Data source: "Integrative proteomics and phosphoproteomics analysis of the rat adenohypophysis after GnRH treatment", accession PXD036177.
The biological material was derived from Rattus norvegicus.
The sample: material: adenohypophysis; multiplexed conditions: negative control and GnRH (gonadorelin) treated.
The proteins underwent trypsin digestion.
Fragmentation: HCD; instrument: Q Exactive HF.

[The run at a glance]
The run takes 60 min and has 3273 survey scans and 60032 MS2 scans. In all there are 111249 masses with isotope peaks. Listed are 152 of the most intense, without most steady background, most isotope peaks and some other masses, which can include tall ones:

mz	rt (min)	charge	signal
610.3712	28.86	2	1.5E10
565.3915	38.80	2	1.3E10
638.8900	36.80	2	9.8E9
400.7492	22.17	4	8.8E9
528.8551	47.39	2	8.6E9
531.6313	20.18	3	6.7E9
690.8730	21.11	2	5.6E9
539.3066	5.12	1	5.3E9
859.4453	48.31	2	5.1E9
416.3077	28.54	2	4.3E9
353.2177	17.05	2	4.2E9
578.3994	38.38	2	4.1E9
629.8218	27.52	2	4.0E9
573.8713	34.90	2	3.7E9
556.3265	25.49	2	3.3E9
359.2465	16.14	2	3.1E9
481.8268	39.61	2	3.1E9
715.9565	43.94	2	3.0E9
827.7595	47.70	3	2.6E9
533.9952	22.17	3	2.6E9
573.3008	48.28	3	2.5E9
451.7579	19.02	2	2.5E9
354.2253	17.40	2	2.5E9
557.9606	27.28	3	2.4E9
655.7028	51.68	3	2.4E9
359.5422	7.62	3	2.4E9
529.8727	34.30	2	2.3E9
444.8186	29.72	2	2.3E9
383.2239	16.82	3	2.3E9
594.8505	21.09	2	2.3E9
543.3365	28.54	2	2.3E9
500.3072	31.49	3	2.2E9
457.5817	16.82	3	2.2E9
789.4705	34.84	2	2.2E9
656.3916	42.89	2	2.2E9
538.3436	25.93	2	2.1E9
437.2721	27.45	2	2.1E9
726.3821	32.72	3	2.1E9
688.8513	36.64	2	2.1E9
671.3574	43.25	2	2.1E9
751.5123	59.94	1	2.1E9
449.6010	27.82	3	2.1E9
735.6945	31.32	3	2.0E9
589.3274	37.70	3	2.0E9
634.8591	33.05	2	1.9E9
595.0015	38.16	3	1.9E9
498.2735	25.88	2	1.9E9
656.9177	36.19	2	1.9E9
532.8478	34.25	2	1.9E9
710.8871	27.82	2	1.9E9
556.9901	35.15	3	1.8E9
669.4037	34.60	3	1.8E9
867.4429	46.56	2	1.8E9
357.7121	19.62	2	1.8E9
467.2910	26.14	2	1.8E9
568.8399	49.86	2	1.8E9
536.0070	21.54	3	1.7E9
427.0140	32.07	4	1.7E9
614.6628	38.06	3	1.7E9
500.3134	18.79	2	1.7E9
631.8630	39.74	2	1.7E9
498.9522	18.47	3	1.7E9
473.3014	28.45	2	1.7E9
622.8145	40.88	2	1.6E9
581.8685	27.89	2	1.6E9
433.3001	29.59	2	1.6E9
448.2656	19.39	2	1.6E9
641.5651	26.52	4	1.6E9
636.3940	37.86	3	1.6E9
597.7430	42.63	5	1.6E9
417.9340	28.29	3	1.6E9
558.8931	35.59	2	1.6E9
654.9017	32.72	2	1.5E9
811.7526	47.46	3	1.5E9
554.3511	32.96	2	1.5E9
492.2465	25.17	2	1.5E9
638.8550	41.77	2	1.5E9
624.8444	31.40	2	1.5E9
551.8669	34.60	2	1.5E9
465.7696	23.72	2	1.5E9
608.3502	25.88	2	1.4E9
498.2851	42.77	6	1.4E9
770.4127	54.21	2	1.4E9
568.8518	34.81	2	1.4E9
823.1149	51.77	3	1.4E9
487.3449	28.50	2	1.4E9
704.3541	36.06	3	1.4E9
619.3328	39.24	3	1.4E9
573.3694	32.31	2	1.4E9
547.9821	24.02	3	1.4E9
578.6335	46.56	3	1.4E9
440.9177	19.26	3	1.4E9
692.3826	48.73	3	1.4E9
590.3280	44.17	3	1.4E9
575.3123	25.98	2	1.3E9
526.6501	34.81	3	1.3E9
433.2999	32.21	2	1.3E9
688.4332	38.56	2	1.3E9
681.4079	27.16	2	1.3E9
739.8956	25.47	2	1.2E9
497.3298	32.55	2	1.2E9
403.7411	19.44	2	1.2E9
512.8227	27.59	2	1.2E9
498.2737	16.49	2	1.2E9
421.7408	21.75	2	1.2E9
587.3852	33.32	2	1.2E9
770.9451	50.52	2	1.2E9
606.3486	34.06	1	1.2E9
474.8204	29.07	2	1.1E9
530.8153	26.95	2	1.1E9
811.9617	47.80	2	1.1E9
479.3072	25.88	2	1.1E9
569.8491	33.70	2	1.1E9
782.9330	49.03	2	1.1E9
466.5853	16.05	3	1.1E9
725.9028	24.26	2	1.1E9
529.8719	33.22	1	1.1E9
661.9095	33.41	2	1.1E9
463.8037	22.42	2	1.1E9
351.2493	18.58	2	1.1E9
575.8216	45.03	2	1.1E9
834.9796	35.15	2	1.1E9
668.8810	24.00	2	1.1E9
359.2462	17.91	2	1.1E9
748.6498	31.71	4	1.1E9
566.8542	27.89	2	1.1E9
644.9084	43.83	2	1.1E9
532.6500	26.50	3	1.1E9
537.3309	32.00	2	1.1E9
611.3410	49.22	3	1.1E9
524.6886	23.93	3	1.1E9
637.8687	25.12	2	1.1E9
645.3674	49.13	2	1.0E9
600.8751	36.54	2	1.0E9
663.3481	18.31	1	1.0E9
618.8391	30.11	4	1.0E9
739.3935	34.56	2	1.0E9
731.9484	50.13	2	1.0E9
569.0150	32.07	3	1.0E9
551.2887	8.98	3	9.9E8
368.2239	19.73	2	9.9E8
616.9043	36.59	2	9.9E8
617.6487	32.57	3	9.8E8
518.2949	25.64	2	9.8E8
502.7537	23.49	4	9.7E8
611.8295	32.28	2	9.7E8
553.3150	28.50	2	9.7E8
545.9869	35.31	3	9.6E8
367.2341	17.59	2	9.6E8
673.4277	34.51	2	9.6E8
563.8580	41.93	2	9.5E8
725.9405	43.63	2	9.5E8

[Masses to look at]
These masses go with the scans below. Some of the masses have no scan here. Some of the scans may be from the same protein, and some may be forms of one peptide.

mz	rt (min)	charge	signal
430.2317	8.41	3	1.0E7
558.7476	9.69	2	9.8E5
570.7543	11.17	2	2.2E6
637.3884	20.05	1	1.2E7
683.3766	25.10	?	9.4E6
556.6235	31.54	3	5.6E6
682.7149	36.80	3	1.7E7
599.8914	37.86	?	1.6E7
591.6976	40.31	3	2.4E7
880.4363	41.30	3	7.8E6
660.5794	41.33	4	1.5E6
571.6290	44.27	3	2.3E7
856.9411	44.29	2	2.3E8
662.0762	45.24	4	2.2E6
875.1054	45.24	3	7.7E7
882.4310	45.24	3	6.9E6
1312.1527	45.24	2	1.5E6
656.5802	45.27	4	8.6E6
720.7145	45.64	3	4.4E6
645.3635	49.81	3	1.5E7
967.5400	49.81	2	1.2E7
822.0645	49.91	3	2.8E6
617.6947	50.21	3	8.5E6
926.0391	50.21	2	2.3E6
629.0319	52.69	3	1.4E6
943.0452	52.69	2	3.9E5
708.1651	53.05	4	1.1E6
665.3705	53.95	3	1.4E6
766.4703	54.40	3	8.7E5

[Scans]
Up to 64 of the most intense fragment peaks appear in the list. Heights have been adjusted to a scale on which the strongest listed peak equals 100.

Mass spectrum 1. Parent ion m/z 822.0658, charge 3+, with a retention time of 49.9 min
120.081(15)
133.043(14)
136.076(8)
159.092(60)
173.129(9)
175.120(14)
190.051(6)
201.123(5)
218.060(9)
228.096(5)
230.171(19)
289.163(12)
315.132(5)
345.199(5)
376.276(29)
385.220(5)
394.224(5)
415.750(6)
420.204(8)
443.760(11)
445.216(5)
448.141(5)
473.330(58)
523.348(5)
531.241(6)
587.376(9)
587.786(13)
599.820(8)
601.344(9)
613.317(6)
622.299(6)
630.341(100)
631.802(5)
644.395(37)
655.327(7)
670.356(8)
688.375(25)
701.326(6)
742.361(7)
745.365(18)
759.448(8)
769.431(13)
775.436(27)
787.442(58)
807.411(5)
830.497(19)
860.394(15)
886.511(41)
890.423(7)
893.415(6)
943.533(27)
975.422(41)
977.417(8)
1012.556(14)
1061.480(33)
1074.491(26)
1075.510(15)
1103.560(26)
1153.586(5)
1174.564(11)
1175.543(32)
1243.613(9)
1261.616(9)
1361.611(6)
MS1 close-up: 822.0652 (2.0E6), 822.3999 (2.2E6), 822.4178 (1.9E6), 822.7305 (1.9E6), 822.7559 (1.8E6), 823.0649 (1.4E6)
Ions assigned: 133.043 = imm C(cam) | 159.092 = imm W | 173.129 = int. TV-CO | 175.120 = y1 | 201.123 = int. TV | 218.060 = int. GC[+57.0215] | 230.171 = whole tag | 289.163 = y2 | 420.204 = y3 | 601.344 = b3 | 613.317 = y5-NH3 | 630.341 = y5 | 670.356 = b4-H2O | 688.375 = b4 | 745.365 = y6 | 759.448 = a5 | 769.431 = b5-H2O | 787.442 = b5 | 860.394 = y7 | 886.511 = b6 | 943.533 = b7 | 975.422 = y8 | 1074.491 = y9 | 1103.560 = b8 | 1175.543 = y10 | 1361.611 = y11
Possible peptides:
- [+229.1629]-ELESVVGC[+57.0215]WTVDDDPLMNR	0.99
Protein: Calpain-6 (Capn6, O88501)

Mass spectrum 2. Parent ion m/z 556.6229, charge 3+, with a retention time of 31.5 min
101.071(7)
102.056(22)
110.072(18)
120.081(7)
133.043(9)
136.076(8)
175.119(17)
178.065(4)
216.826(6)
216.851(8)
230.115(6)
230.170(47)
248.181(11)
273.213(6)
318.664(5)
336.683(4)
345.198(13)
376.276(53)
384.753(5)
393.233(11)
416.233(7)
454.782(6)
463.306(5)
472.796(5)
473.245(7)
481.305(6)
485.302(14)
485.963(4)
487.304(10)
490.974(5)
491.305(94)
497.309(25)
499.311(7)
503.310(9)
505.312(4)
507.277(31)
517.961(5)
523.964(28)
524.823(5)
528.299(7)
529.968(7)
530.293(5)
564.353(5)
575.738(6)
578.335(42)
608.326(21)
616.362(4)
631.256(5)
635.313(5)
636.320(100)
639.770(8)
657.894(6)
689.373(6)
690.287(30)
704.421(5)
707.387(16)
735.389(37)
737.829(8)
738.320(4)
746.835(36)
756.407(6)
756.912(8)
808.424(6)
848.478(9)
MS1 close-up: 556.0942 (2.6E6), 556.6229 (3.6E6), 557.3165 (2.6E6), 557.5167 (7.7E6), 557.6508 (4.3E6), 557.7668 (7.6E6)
Ions assigned: 102.056 = imm E | 136.076 = imm Y | 230.170 = whole tag | 376.276 = y1 | 393.233 = b1 | 463.306 = y2 | 578.335 = y3 | 608.326 = a4 | 636.320 = b4
Possible peptides:
- [+229.1629]-YGADIPEDDSK[+229.1629]	0.50
- another sequence or form	0.50
Protein: Interferon-induced GTP-binding protein Mx1 (Mx1, P18588), if the peptide is right

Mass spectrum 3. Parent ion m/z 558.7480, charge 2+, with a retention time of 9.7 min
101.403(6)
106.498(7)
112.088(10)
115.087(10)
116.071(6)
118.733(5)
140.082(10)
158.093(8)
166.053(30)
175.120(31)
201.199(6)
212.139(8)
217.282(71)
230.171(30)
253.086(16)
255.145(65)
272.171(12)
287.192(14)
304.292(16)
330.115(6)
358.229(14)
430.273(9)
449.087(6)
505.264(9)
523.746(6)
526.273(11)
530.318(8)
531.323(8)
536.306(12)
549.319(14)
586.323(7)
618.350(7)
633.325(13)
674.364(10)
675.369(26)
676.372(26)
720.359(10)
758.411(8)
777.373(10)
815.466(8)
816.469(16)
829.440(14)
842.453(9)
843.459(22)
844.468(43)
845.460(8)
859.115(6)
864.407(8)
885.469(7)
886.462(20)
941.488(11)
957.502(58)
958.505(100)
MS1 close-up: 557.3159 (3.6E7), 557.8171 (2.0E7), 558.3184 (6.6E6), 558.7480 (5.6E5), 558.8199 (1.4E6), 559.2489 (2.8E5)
Ions assigned: 166.053 = y1 | 230.171 = whole tag | 253.086 = y2 | 287.192 = b1 | 505.264 = b3 | 633.325 = b4 | 720.359 = b5 | 777.373 = b6 | 864.407 = b7
Possible peptides:
- [+229.1629]-GSMQSGSSM[+15.9949]	0.90
Protein: Synaptotagmin-like protein 4 (Sytl4, Q8VHQ7)

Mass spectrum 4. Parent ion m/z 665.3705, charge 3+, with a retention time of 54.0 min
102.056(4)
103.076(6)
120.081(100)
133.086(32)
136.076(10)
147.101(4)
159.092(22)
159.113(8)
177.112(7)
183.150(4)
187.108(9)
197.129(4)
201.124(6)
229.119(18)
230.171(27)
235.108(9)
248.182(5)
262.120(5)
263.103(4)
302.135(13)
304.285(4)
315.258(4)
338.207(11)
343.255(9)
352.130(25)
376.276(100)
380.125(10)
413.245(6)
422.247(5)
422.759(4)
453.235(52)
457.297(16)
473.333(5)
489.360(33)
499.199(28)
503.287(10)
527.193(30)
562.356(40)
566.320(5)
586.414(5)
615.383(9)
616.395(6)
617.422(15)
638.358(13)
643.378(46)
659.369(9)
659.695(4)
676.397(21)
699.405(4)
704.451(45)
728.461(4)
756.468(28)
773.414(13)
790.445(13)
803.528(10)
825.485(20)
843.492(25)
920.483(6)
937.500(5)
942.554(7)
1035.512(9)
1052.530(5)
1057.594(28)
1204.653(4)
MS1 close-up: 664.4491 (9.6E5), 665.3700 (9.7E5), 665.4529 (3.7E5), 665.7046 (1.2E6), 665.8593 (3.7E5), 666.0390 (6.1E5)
Ions assigned: 120.081 = imm F | 159.092 = imm W | 159.113 = int. SV-CO | 187.108 = int. SV | 201.124 = int. LS | 230.171 = whole tag | 235.108 = int. DF-CO | 262.120 = int. FN | 263.103 = int. DF | 302.135 = int. SVD | 315.258 = a1 | 343.255 = b1 | 376.276 = y1 | 457.297 = b2 | 562.356 = y2 | 615.383 = a3 | 643.378 = b3 | 659.369 = prec-H2O³⁺ | 659.695 = prec-NH3³⁺ | 676.397 = y3 | 728.461 = a4 | 756.468 = b4 | 773.414 = y4-NH3 | 790.445 = y4 | 825.485 = b5-H2O | 843.492 = b5 | 920.483 = y5-NH3 | 937.500 = y5 | 942.554 = b6 | 1035.512 = y6-NH3 | 1052.530 = y6 | 1057.594 = b7 | 1204.653 = b8
Possible peptides:
- [+229.1629]-LNWLSVDFNNWK[+229.1629]	0.99
Protein: Prostaglandin E synthase 3 (Ptges3, P83868)

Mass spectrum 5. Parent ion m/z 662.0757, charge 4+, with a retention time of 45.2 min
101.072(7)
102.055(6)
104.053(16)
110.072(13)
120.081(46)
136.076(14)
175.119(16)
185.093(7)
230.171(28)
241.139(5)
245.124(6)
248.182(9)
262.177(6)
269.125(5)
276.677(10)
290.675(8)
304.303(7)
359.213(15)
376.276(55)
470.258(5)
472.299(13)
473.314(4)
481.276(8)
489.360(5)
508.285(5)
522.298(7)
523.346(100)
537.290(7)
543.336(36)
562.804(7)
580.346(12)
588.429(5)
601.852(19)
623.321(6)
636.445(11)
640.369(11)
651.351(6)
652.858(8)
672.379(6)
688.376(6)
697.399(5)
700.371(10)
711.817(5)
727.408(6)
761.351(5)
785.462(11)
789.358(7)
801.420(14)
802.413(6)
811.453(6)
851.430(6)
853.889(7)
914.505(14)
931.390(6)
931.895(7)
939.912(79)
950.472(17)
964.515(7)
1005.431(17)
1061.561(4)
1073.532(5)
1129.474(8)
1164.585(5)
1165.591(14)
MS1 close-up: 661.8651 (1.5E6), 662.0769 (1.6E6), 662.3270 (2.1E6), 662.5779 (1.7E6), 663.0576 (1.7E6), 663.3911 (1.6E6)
Ions assigned: 101.072 = imm Q | 102.055 = imm E | 104.053 = imm M | 120.081 = imm F | 230.171 = whole tag | 262.177 = y2²⁺ | 269.125 = int. PGN | 359.213 = b1 | 376.276 = y1 | 470.258 = y6²⁺ | 472.299 = b2 | 523.346 = y2 | 543.336 = b3 | 711.817 = y10²⁺ | 761.351 = y11²⁺ | 811.453 = b6 | 853.889 = y13²⁺
Possible peptides:
- [+229.1629]-EIAPGNQNAVC[+57.0215]GDEGDMIFK[+229.1629], carrying a sodium ion in place of a proton (+21.982 Da) at an undetermined site	0.90
Protein: Synaptotagmin-like protein 4 (Sytl4, Q8VHQ7)

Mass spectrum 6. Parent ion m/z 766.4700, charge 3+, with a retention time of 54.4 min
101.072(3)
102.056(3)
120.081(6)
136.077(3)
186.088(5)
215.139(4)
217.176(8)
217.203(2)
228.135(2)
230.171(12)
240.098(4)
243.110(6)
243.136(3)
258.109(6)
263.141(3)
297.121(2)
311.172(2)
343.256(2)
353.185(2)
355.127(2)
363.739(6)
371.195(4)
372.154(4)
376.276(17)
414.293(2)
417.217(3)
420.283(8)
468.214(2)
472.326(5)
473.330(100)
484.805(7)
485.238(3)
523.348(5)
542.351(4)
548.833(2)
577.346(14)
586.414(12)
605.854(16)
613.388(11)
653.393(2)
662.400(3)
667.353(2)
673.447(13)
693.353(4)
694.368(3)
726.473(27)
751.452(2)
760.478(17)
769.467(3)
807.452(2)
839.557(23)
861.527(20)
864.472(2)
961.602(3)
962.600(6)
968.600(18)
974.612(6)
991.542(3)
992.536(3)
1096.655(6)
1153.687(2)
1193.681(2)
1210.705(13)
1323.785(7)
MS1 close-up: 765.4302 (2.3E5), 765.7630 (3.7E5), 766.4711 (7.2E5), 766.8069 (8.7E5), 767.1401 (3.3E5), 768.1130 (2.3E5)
Ions assigned: 101.072 = imm Q | 102.056 = imm E | 186.088 = int. QG | 215.139 = int. LT | 228.135 = int. GGL | 230.171 = whole tag | 240.098 = int. EQ-H2O | 243.110 = int. QGG | 243.136 = int. LE | 258.109 = int. EQ | 343.256 = b1 | 353.185 = int. LEQ-H2O | 371.195 = int. LEQ | 372.154 = int. EQGG | 376.276 = y1 | 414.293 = b2 | 473.330 = y2 | 542.351 = b3 | 586.414 = y3 | 613.388 = b4 | 673.447 = y4 | 726.473 = b5 | 760.478 = y5 | 839.557 = b6 | 861.527 = y6 | 968.600 = b7 | 974.612 = y7 | 1096.655 = b8 | 1153.687 = b9 | 1193.681 = b10-NH3 | 1210.705 = b10 | 1323.785 = b11
Possible peptides:
- [+229.1629]-LAQALLEQGGLLTSSLPK[+229.1629]	0.99
Protein: Ankyrin repeat and LEM domain-containing protein 2 (Ankle2, Q7TP65)

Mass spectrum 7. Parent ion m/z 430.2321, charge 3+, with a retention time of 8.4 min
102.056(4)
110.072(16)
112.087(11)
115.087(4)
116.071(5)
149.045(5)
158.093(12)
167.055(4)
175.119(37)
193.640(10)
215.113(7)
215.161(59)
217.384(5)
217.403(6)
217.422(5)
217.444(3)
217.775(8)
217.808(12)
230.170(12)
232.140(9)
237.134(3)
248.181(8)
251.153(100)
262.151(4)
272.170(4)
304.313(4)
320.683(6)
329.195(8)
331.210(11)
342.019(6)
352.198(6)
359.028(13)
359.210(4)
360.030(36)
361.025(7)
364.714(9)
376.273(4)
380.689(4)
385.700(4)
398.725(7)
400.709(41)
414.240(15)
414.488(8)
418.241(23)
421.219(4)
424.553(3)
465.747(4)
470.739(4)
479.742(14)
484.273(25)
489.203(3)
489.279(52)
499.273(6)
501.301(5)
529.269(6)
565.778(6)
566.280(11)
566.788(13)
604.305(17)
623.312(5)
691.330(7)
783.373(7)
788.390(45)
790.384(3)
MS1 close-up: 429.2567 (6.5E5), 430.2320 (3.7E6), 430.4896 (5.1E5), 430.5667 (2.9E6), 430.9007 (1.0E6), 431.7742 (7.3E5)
Ions assigned: nothing assigned
Possible peptides: unassigned

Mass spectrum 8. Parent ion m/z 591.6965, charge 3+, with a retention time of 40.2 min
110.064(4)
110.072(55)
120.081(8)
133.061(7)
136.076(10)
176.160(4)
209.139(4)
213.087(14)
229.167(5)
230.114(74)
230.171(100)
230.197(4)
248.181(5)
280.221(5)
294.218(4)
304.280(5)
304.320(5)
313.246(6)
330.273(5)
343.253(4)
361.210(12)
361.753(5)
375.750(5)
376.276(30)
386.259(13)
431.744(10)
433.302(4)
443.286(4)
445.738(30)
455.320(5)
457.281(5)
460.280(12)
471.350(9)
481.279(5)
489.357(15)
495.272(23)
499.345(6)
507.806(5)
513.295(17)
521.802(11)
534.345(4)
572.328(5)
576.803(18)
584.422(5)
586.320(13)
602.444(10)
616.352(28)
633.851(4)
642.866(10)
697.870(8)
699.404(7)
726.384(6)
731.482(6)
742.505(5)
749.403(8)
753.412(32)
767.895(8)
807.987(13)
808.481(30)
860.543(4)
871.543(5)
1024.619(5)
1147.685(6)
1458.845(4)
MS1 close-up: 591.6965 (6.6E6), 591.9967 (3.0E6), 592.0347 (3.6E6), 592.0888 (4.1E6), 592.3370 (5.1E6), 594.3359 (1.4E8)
Ions assigned: 136.076 = imm Y | 230.171 = whole tag | 294.218 = b1²⁺ | 375.750 = b2²⁺ | 376.276 = y1 | 457.281 = b3²⁺ | 471.350 = y2-H2O | 489.357 = y2 | 513.295 = b4-NH3²⁺ | 521.802 = b4²⁺ | 586.320 = b5²⁺ | 602.444 = y3 | 642.866 = b6²⁺ | 699.404 = b7²⁺ | 731.482 = y4
Possible peptides:
- [+229.1629]-K[+229.1629]YYEELLK[+229.1629]	0.99
Protein: Fam91a1 protein (Fam91a1, B2RYP3)

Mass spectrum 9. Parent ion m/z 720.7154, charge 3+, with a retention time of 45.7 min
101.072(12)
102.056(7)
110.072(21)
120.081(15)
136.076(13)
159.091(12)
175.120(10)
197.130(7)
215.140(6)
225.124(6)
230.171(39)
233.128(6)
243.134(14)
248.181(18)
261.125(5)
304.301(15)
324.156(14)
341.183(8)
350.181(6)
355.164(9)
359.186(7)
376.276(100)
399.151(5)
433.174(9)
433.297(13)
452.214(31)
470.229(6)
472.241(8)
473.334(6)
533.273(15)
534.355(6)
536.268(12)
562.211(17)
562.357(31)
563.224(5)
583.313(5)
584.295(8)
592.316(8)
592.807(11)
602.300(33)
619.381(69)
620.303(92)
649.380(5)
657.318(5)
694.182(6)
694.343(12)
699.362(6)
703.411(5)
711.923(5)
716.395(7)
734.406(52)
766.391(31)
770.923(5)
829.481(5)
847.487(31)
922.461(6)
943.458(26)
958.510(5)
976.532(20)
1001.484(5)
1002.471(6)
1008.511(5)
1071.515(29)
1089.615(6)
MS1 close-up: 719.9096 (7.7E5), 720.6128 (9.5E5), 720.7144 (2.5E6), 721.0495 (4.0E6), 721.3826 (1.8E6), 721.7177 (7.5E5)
Ions assigned: 101.072 = imm Q | 102.056 = imm E | 159.091 = imm W | 215.140 = int. LE-CO | 225.124 = int. LE-H2O | 230.171 = whole tag | 243.134 = int. LE | 324.156 = int. PPE | 355.164 = int. PEQ | 376.276 = y1 | 452.214 = int. PPEQ | 533.273 = b3 | 562.357 = y2 | 592.316 = a4 | 602.300 = b4-H2O | 619.381 = y3 | 620.303 = b4 | 694.343 = int. PPEQLE | 716.395 = y4-H2O | 734.406 = y4 | 770.923 = y11²⁺ | 829.481 = y5-H2O | 847.487 = y5 | 943.458 = b7 | 958.510 = y6-H2O | 976.532 = y6 | 1071.515 = b8 | 1089.615 = y7
Possible peptides:
- [+229.1629]-DSTSPPEQLELDGWK[+229.1629]	0.99
Protein: tRNA methyltransferase 10 homolog C (Trmt10c, Q5U2R4)

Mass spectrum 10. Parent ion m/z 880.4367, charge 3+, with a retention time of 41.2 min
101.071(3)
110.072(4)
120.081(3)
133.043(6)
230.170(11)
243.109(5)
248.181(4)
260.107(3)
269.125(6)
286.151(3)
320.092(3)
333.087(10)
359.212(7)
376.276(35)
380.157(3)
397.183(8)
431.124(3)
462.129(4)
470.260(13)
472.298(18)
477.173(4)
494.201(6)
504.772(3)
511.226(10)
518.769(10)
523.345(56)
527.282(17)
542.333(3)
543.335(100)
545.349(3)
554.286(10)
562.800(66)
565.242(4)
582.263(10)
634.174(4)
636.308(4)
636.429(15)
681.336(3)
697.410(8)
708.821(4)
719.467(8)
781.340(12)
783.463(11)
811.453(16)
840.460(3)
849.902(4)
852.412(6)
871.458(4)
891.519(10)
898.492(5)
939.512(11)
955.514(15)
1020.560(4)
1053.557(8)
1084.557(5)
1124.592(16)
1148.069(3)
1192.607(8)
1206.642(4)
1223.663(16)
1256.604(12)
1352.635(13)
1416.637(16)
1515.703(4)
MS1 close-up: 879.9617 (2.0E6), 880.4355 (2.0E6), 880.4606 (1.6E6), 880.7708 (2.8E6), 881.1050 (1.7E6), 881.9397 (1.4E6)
Against scan 5, the neutral mass is about 5.99 Da lighter. Shared peaks include scan 5's b1, b2, b3, b6, y1 and y2. Moved by the same mass, divided by the ion's charge: scan 5's y10²⁺ to 708.821.
Ions assigned: 101.071 = imm Q | 120.081 = imm F | 133.043 = imm C(cam) | 230.170 = whole tag | 243.109 = int. NQ | 260.107 = int. VC[+57.0215] | 269.125 = int. PGN | 320.092 = int. GDM[+15.9949] | 333.087 = int. C[+57.0215]GD | 359.212 = b1 | 376.276 = y1 | 397.183 = int. PGNQ | 462.129 = int. C[+57.0215]GDE | 472.298 = b2 | 511.226 = int. PGNQN | 523.345 = y2 | 543.335 = b3 | 582.263 = int. PGNQNA | 636.429 = y3 | 697.410 = b5 | 708.821 = y10²⁺ | 719.467 = y4-CH4SO | 783.463 = y4 | 811.453 = b6 | 891.519 = y6-CH4SO | 898.492 = y5 | 939.512 = b7 | 955.514 = y6 | 1020.560 = y7-CH4SO | 1053.557 = b8 | 1084.557 = y7 | 1124.592 = b9 | 1192.607 = y9-CH4SO | 1206.642 = b10-NH3 | 1223.663 = b10 | 1256.604 = y9 | 1352.635 = y10-CH4SO | 1416.637 = y10 | 1515.703 = y11
Possible peptides:
- [+229.1629]-EIAPGNQNAVC[+57.0215]GDEGDM[+15.9949]IFK[+229.1629]	0.99
Protein: Synaptotagmin-like protein 4 (Sytl4, Q8VHQ7)

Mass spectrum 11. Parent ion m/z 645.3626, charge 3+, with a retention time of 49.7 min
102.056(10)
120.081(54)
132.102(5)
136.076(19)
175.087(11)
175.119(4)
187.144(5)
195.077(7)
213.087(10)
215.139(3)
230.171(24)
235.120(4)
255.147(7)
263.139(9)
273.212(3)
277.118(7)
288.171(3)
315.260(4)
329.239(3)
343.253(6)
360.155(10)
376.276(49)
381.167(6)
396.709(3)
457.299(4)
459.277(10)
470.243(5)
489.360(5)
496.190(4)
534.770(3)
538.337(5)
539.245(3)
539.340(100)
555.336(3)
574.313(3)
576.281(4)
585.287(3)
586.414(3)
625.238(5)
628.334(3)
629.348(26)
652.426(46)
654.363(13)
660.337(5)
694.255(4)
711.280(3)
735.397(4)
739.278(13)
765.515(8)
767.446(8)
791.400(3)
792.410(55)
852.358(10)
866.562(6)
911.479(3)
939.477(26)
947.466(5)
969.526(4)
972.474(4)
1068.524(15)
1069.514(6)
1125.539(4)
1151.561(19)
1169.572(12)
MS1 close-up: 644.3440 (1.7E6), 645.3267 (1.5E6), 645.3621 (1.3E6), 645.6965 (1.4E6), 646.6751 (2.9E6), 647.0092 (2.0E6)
Ions assigned: 102.056 = imm E | 120.081 = imm F | 136.076 = imm Y | 187.144 = int. TL-CO | 215.139 = int. TL | 230.171 = whole tag | 277.118 = int. FE | 329.239 = b1 | 376.276 = y1 | 457.299 = b2 | 539.340 = y2 | 629.348 = b4 | 652.426 = y3 | 765.515 = y4 | 792.410 = b5 | 866.562 = y5 | 911.479 = a6 | 939.477 = b6 | 1068.524 = b7 | 1151.561 = b8-H2O | 1169.572 = b8
Possible peptides:
- [+229.1629]-VQGDYFETLLYK[+229.1629]	0.99
Protein: Fam91a1 protein (Fam91a1, B2RYP3)

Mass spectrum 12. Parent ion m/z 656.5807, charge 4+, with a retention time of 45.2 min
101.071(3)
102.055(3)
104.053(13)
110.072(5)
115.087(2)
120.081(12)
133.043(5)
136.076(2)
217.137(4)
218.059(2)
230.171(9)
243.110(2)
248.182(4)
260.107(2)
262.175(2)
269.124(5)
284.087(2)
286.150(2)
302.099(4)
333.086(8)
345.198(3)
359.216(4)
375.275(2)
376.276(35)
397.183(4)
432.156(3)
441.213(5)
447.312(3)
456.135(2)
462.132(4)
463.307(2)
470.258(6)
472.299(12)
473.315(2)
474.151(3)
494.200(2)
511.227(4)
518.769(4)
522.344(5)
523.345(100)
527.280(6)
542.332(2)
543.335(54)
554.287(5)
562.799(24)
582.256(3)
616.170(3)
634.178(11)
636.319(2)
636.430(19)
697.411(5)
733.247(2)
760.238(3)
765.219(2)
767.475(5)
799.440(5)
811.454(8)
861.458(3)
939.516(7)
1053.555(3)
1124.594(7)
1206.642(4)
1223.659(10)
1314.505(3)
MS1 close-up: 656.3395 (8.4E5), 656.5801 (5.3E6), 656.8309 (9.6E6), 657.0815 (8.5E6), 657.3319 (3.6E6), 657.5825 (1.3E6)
Relative to scan 10, this peptide measures about 15.99 Da lighter. Shared peaks include that scan's b6, b7, b8, b9, b10, y1, y2 and y3. Shifted by that mass: that scan's y4 to 767.475.
Ions assigned: 101.071 = imm Q | 102.055 = imm E | 104.053 = imm M | 120.081 = imm F | 133.043 = imm C(cam) | 218.059 = int. C[+57.0215]G | 230.171 = whole tag | 243.110 = int. NQ | 260.107 = int. VC[+57.0215] | 262.175 = y2²⁺ | 269.124 = int. PGN | 284.087 = int. GDE-H2O | 302.099 = int. GDE | 333.086 = int. C[+57.0215]GD | 359.216 = b1 | 376.276 = y1 | 397.183 = int. PGNQ | 432.156 = int. VC[+57.0215]GD | 462.132 = int. C[+57.0215]GDE | 472.299 = b2 | 511.227 = int. PGNQN | 523.345 = y2 | 543.335 = b3 | 636.430 = y3 | 697.411 = b5 | 767.475 = y4 | 811.454 = b6 | 939.516 = b7 | 1053.555 = b8 | 1124.594 = b9 | 1206.642 = b10-NH3 | 1223.659 = b10
Possible peptides:
- [+229.1629]-EIAPGNQNAVC[+57.0215]GDEGDMIFK[+229.1629]	0.99
Protein: Synaptotagmin-like protein 4 (Sytl4, Q8VHQ7)

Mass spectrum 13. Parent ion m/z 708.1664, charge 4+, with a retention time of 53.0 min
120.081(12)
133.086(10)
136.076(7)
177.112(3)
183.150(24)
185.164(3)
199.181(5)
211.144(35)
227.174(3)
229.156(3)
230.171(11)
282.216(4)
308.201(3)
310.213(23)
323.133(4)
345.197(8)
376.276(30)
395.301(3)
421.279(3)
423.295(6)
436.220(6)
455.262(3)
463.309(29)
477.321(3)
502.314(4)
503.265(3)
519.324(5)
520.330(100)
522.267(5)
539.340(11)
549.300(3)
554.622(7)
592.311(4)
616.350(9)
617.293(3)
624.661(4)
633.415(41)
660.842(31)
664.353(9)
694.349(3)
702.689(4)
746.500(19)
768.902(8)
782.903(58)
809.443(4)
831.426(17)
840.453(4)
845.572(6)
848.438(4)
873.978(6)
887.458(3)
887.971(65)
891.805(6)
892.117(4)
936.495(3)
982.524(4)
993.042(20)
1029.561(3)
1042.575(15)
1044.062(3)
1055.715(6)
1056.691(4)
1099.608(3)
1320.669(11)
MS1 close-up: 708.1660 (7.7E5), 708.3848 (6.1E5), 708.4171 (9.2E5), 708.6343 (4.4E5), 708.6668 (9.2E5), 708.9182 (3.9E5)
Ions assigned: 120.081 = imm F | 183.150 = int. PI-CO | 199.181 = int. LI-CO | 211.144 = int. PI | 227.174 = int. LI | 230.171 = whole tag | 310.213 = int. PLV | 345.197 = b1 | 376.276 = y1 | 421.279 = int. PIPL | 423.295 = int. IPLV | 463.309 = y2 | 502.314 = y3-H2O | 520.330 = y3 | 522.267 = b11³⁺ | 554.622 = b12³⁺ | 592.311 = b13³⁺ | 624.661 = b14³⁺ | 633.415 = y4 | 660.842 = b9²⁺ | 746.500 = y5 | 782.903 = b11²⁺ | 831.426 = b12²⁺ | 845.572 = y6 | 887.971 = b13²⁺ | 936.495 = b14²⁺ | 993.042 = b15²⁺ | 1042.575 = b16²⁺ | 1055.715 = y8 | 1320.669 = b9
Possible peptides:
- [+229.1629]-DHPDRELIDPFPIPLVIIGSK[+229.1629]	0.99
Protein: Cytoplasmic dynein 2 light intermediate chain 1 (Dync2li1, Q6AY43)

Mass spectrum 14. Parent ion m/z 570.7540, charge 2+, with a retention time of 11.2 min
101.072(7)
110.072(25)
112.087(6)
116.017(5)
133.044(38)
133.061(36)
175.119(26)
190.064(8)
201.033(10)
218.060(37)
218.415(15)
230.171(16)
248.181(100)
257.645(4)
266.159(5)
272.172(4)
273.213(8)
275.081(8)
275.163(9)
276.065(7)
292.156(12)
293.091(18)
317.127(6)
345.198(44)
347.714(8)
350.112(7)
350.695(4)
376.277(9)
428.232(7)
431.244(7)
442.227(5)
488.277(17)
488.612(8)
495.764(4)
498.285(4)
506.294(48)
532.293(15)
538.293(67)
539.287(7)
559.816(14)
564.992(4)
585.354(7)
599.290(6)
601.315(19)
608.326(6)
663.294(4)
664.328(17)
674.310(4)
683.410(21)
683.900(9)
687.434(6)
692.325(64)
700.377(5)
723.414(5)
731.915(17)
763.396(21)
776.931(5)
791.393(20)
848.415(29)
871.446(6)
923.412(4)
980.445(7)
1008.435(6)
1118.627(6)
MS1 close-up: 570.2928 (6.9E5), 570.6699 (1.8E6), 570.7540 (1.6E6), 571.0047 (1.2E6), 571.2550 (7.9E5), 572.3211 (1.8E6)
Ions assigned: 133.044 = imm C(cam) | 133.061 = y1 | 230.171 = whole tag | 275.081 = y2-H2O | 276.065 = y2-NH3 | 293.091 = y2 | 317.127 = int. C[+57.0215]VG | 350.112 = y3 | 431.244 = b2 | 532.293 = b3 | 664.328 = a4 | 674.310 = b4-H2O | 692.325 = b4 | 763.396 = a5 | 791.393 = b5 | 848.415 = b6 | 980.445 = a7 | 1008.435 = b7
Possible peptides:
- [+229.1629]-SNTC[+57.0215]VGC[+57.0215]N	0.99
Protein: Synaptotagmin-like protein 4 (Sytl4, Q8VHQ7)

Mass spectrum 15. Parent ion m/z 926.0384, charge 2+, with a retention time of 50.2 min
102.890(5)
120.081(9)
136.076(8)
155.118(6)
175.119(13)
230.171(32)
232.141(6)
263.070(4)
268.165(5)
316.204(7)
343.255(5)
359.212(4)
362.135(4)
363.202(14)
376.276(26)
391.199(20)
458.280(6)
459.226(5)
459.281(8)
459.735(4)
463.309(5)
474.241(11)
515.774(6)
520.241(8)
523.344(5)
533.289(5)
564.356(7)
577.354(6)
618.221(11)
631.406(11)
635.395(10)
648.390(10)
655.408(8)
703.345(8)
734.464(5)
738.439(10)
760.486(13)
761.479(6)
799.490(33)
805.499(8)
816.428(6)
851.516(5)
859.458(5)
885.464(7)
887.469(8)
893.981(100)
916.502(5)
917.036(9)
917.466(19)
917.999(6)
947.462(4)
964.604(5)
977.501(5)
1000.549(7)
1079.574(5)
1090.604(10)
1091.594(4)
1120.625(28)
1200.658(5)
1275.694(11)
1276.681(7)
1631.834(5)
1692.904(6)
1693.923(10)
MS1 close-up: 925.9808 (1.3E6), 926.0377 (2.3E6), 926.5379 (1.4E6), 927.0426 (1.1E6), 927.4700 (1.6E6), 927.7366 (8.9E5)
Ions assigned: 120.081 = imm F | 230.171 = whole tag | 359.212 = b1 | 376.276 = y1 | 474.241 = b2 | 523.344 = y2 | 703.345 = b4 | 738.439 = y4 | 816.428 = b5 | 851.516 = y5 | 887.469 = b6 | 917.036 = prec-H2O²⁺ | 964.604 = y6 | 1000.549 = b7 | 1200.658 = b9
Possible peptides:
- [+229.1629]-EDQTLALLSQFK[+229.1629]	0.99
Protein: Spliceosome-associated protein CWC27 homolog (Cwc27, Q5XIB2)

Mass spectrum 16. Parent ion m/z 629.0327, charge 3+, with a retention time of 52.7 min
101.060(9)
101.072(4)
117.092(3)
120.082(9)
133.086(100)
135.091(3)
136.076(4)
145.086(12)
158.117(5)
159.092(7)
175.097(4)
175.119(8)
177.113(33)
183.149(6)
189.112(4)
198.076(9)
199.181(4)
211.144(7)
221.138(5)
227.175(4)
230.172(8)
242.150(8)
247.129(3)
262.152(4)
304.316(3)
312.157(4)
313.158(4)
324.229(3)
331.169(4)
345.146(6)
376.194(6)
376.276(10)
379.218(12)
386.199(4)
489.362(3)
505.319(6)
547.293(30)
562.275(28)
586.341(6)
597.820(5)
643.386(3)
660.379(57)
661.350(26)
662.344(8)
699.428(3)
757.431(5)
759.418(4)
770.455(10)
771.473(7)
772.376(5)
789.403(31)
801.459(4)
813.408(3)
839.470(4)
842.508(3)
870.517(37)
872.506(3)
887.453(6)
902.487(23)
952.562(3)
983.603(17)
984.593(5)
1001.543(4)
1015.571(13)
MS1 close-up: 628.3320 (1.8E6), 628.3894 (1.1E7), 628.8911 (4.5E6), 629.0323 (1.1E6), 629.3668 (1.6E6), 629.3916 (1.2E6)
Ions assigned: 101.072 = imm Q | 159.092 = imm W | 175.119 = y1 | 183.149 = int. IP-CO | 199.181 = int. II-CO | 211.144 = int. IP | 227.175 = int. II | 230.172 = whole tag | 242.150 = int. IQ | 262.152 = y2 | 324.229 = int. IPI | 376.194 = y3 | 386.199 = y6-H2O²⁺ | 547.293 = b3 | 562.275 = y4 | 660.379 = b4 | 757.431 = b5 | 772.376 = y6-NH3 | 789.403 = y6 | 870.517 = b6 | 902.487 = y7 | 983.603 = b7 | 1015.571 = y8
Possible peptides:
- [+229.1629]-TTDIPIIIQVWNSR	0.99
Protein: Calpain-6 (Capn6, O88501)

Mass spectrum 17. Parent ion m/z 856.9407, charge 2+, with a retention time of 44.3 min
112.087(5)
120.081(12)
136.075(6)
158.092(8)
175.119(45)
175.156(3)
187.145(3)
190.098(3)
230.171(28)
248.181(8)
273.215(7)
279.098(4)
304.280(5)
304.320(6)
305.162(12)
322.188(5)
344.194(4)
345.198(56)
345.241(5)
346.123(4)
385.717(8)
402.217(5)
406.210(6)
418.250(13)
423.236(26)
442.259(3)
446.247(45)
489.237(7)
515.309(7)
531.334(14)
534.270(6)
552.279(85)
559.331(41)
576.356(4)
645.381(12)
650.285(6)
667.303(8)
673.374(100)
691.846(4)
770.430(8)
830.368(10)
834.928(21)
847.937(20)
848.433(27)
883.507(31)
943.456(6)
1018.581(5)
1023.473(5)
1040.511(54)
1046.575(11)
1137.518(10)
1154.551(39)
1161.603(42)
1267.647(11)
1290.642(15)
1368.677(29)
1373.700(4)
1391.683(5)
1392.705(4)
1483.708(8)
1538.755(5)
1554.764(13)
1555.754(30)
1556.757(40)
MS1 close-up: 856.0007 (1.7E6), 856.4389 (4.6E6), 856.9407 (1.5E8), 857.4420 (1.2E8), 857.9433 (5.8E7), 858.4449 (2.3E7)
Ions assigned: 112.087 = imm R-NH3 | 120.081 = imm F | 136.075 = imm Y | 158.092 = y1-NH3 | 175.119 = y1 | 230.171 = whole tag | 279.098 = int. YD | 305.162 = y2-NH3 | 322.188 = y2 | 345.198 = b1 | 346.123 = int. DET | 406.210 = y3-NH3 | 418.250 = a2 | 423.236 = y3 | 446.247 = b2 | 489.237 = int. PLYD | 531.334 = a3 | 534.270 = y4-H2O | 552.279 = y4 | 559.331 = b3 | 645.381 = a4 | 650.285 = y5-NH3 | 667.303 = y5 | 673.374 = b4 | 770.430 = b5 | 830.368 = y6 | 847.937 = prec-H2O²⁺ | 848.433 = prec-NH3²⁺ | 883.507 = b6 | 943.456 = y7 | 1018.581 = a7 | 1023.473 = y8-NH3 | 1040.511 = y8 | 1046.575 = b7 | 1137.518 = y9-NH3 | 1154.551 = y9 | 1161.603 = b8 | 1267.647 = y10 | 1290.642 = b9 | 1368.677 = y11 | 1373.700 = b10-H2O | 1391.683 = b10 | 1538.755 = b11
Possible peptides:
- [+229.1629]-DTINPLYDETFR	0.99
Protein: Synaptotagmin-like protein 4 (Sytl4, Q8VHQ7)

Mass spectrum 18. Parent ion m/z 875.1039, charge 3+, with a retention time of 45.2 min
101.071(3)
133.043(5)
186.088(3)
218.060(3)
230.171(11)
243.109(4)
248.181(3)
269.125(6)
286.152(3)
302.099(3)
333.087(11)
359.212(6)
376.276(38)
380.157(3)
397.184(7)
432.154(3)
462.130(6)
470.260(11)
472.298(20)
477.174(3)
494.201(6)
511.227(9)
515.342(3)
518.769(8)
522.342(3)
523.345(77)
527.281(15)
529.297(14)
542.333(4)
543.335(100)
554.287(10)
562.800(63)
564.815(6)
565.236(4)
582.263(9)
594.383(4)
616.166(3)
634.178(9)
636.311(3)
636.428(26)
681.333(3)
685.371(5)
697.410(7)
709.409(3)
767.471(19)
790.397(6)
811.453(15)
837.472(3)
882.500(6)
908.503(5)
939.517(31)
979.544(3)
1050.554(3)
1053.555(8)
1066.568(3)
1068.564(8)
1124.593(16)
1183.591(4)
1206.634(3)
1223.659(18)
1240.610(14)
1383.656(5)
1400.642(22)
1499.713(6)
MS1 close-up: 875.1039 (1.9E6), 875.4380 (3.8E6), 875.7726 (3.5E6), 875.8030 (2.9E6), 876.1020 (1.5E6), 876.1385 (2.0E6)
The same neutral mass as scan 12, at another charge and at about the same time. Recurring here: scan 12's b7, b8, b9, b10, y1, y2, y3 and y4.
Ions assigned: 101.071 = imm Q | 133.043 = imm C(cam) | 186.088 = int. NA | 218.060 = int. C[+57.0215]G | 230.171 = whole tag | 243.109 = int. NQ | 269.125 = int. PGN | 302.099 = int. GDE | 333.087 = int. C[+57.0215]GD | 359.212 = b1 | 376.276 = y1 | 397.184 = int. PGNQ | 432.154 = int. VC[+57.0215]GD | 462.130 = int. C[+57.0215]GDE | 470.260 = y6²⁺ | 472.298 = b2 | 511.227 = int. PGNQN | 515.342 = a3 | 523.345 = y2 | 543.335 = b3 | 582.263 = int. PGNQNA | 636.428 = y3 | 697.410 = b5 | 767.471 = y4 | 811.453 = b6 | 882.500 = y5 | 939.517 = b7 | 1050.554 = y7-H2O | 1053.555 = b8 | 1068.564 = y7 | 1124.593 = b9 | 1183.591 = y8 | 1206.634 = b10-NH3 | 1223.659 = b10 | 1240.610 = y9 | 1400.642 = y10 | 1499.713 = y11
Possible peptides:
- [+229.1629]-EIAPGNQNAVC[+57.0215]GDEGDMIFK[+229.1629]	0.99
Protein: Synaptotagmin-like protein 4 (Sytl4, Q8VHQ7)

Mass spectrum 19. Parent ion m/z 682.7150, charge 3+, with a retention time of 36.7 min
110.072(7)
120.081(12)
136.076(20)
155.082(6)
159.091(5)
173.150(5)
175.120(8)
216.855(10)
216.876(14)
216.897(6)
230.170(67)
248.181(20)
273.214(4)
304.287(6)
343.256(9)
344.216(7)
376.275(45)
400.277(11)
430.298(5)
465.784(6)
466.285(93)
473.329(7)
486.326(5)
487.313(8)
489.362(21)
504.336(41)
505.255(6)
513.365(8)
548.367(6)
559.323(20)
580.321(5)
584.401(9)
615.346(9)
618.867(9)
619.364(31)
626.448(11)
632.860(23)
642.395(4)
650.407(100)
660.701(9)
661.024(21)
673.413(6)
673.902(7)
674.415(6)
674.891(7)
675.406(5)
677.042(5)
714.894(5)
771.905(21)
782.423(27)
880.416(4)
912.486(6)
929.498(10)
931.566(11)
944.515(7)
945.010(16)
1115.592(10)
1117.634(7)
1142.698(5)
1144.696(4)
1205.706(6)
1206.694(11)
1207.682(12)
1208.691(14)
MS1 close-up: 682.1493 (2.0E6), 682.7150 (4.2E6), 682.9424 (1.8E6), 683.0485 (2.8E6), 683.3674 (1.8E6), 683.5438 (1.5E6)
Ions assigned: 120.081 = imm F | 136.076 = imm Y | 159.091 = imm W | 230.170 = whole tag | 376.275 = y1 | 466.285 = b5²⁺ | 486.326 = y2-H2O | 487.313 = y2-NH3 | 504.336 = y2 | 559.323 = b6²⁺ | 619.364 = y3 | 632.860 = b7²⁺ | 677.042 = prec-NH3³⁺ | 771.905 = b9²⁺ | 782.423 = y4 | 929.498 = y5 | 931.566 = b5 | 1117.634 = b6
Possible peptides:
- [+229.1629]-K[+229.1629]ATGDWFYDQK[+229.1629]	0.99
Protein: Synaptotagmin-like protein 4 (Sytl4, Q8VHQ7)

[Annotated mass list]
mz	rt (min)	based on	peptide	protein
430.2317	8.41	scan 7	not assigned	-
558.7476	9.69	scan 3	[+229.1629]-GSMQSGSSM[+15.9949]	Sytl4
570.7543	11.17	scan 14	[+229.1629]-SNTC[+57.0215]VGC[+57.0215]N	Sytl4
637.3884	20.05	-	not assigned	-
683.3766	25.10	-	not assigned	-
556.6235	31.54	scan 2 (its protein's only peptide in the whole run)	[+229.1629]-YGADIPEDDSK[+229.1629] (uncertain)	Mx1, if the peptide is right (rests on one peptide)
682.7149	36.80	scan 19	[+229.1629]-K[+229.1629]ATGDWFYDQK[+229.1629]	Sytl4
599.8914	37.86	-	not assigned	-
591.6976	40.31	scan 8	[+229.1629]-K[+229.1629]YYEELLK[+229.1629]	Fam91a1
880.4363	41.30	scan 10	[+229.1629]-EIAPGNQNAVC[+57.0215]GDEGDM[+15.9949]IFK[+229.1629]	Sytl4
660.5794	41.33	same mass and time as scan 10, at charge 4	[+229.1629]-EIAPGNQNAVC[+57.0215]GDEGDM[+15.9949]IFK[+229.1629]	Sytl4
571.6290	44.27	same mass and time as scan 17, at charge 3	[+229.1629]-DTINPLYDETFR	Sytl4
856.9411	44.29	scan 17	[+229.1629]-DTINPLYDETFR	Sytl4
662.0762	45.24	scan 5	[+229.1629]-EIAPGNQNAVC[+57.0215]GDEGDMIFK[+229.1629] and a sodium ion in place of a proton (+21.982 Da), position not fixed by the fragments	Sytl4
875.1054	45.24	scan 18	[+229.1629]-EIAPGNQNAVC[+57.0215]GDEGDMIFK[+229.1629]	Sytl4
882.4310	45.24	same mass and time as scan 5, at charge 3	[+229.1629]-EIAPGNQNAVC[+57.0215]GDEGDMIFK[+229.1629] with a sodium ion in place of a proton (+21.982 Da) (unlocalised)	Sytl4
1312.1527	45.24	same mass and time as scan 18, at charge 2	[+229.1629]-EIAPGNQNAVC[+57.0215]GDEGDMIFK[+229.1629]	Sytl4
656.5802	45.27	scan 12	[+229.1629]-EIAPGNQNAVC[+57.0215]GDEGDMIFK[+229.1629]	Sytl4
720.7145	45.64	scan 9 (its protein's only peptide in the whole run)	[+229.1629]-DSTSPPEQLELDGWK[+229.1629]	Trmt10c (rests on one peptide)
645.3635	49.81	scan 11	[+229.1629]-VQGDYFETLLYK[+229.1629]	Fam91a1
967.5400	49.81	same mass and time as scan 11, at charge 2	[+229.1629]-VQGDYFETLLYK[+229.1629]	Fam91a1
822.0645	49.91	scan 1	[+229.1629]-ELESVVGC[+57.0215]WTVDDDPLMNR	Capn6
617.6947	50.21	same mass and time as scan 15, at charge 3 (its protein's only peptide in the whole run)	[+229.1629]-EDQTLALLSQFK[+229.1629]	Cwc27 (rests on one peptide)
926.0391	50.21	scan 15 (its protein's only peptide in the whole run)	[+229.1629]-EDQTLALLSQFK[+229.1629]	Cwc27 (rests on one peptide)
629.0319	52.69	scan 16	[+229.1629]-TTDIPIIIQVWNSR	Capn6
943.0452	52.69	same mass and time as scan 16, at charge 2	[+229.1629]-TTDIPIIIQVWNSR	Capn6
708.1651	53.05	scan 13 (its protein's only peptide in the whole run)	[+229.1629]-DHPDRELIDPFPIPLVIIGSK[+229.1629]	Dync2li1 (rests on one peptide)
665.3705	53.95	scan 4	[+229.1629]-LNWLSVDFNNWK[+229.1629]	Ptges3
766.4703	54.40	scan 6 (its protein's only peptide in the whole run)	[+229.1629]-LAQALLEQGGLLTSSLPK[+229.1629]	Ankle2 (rests on one peptide)

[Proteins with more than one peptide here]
- Scans 1 and 16: 2 peptides of Calpain-6 (Capn6, O88501). These scans cover residues 352-370 and 573-586 of its 641 residues.
- Scans 3, 5, 10, 12, 14, 17, 18 and 19: 5 peptides of Synaptotagmin-like protein 4 (Sytl4, Q8VHQ7). These scans cover residues 77-84, 113-123, 240-259, 328-336 and 419-430 of its 672 residues.
- Scans 8 and 11: 2 peptides of Fam91a1 protein (Fam91a1, B2RYP3). These scans cover residues 62-69 and 246-257 of its 838 residues.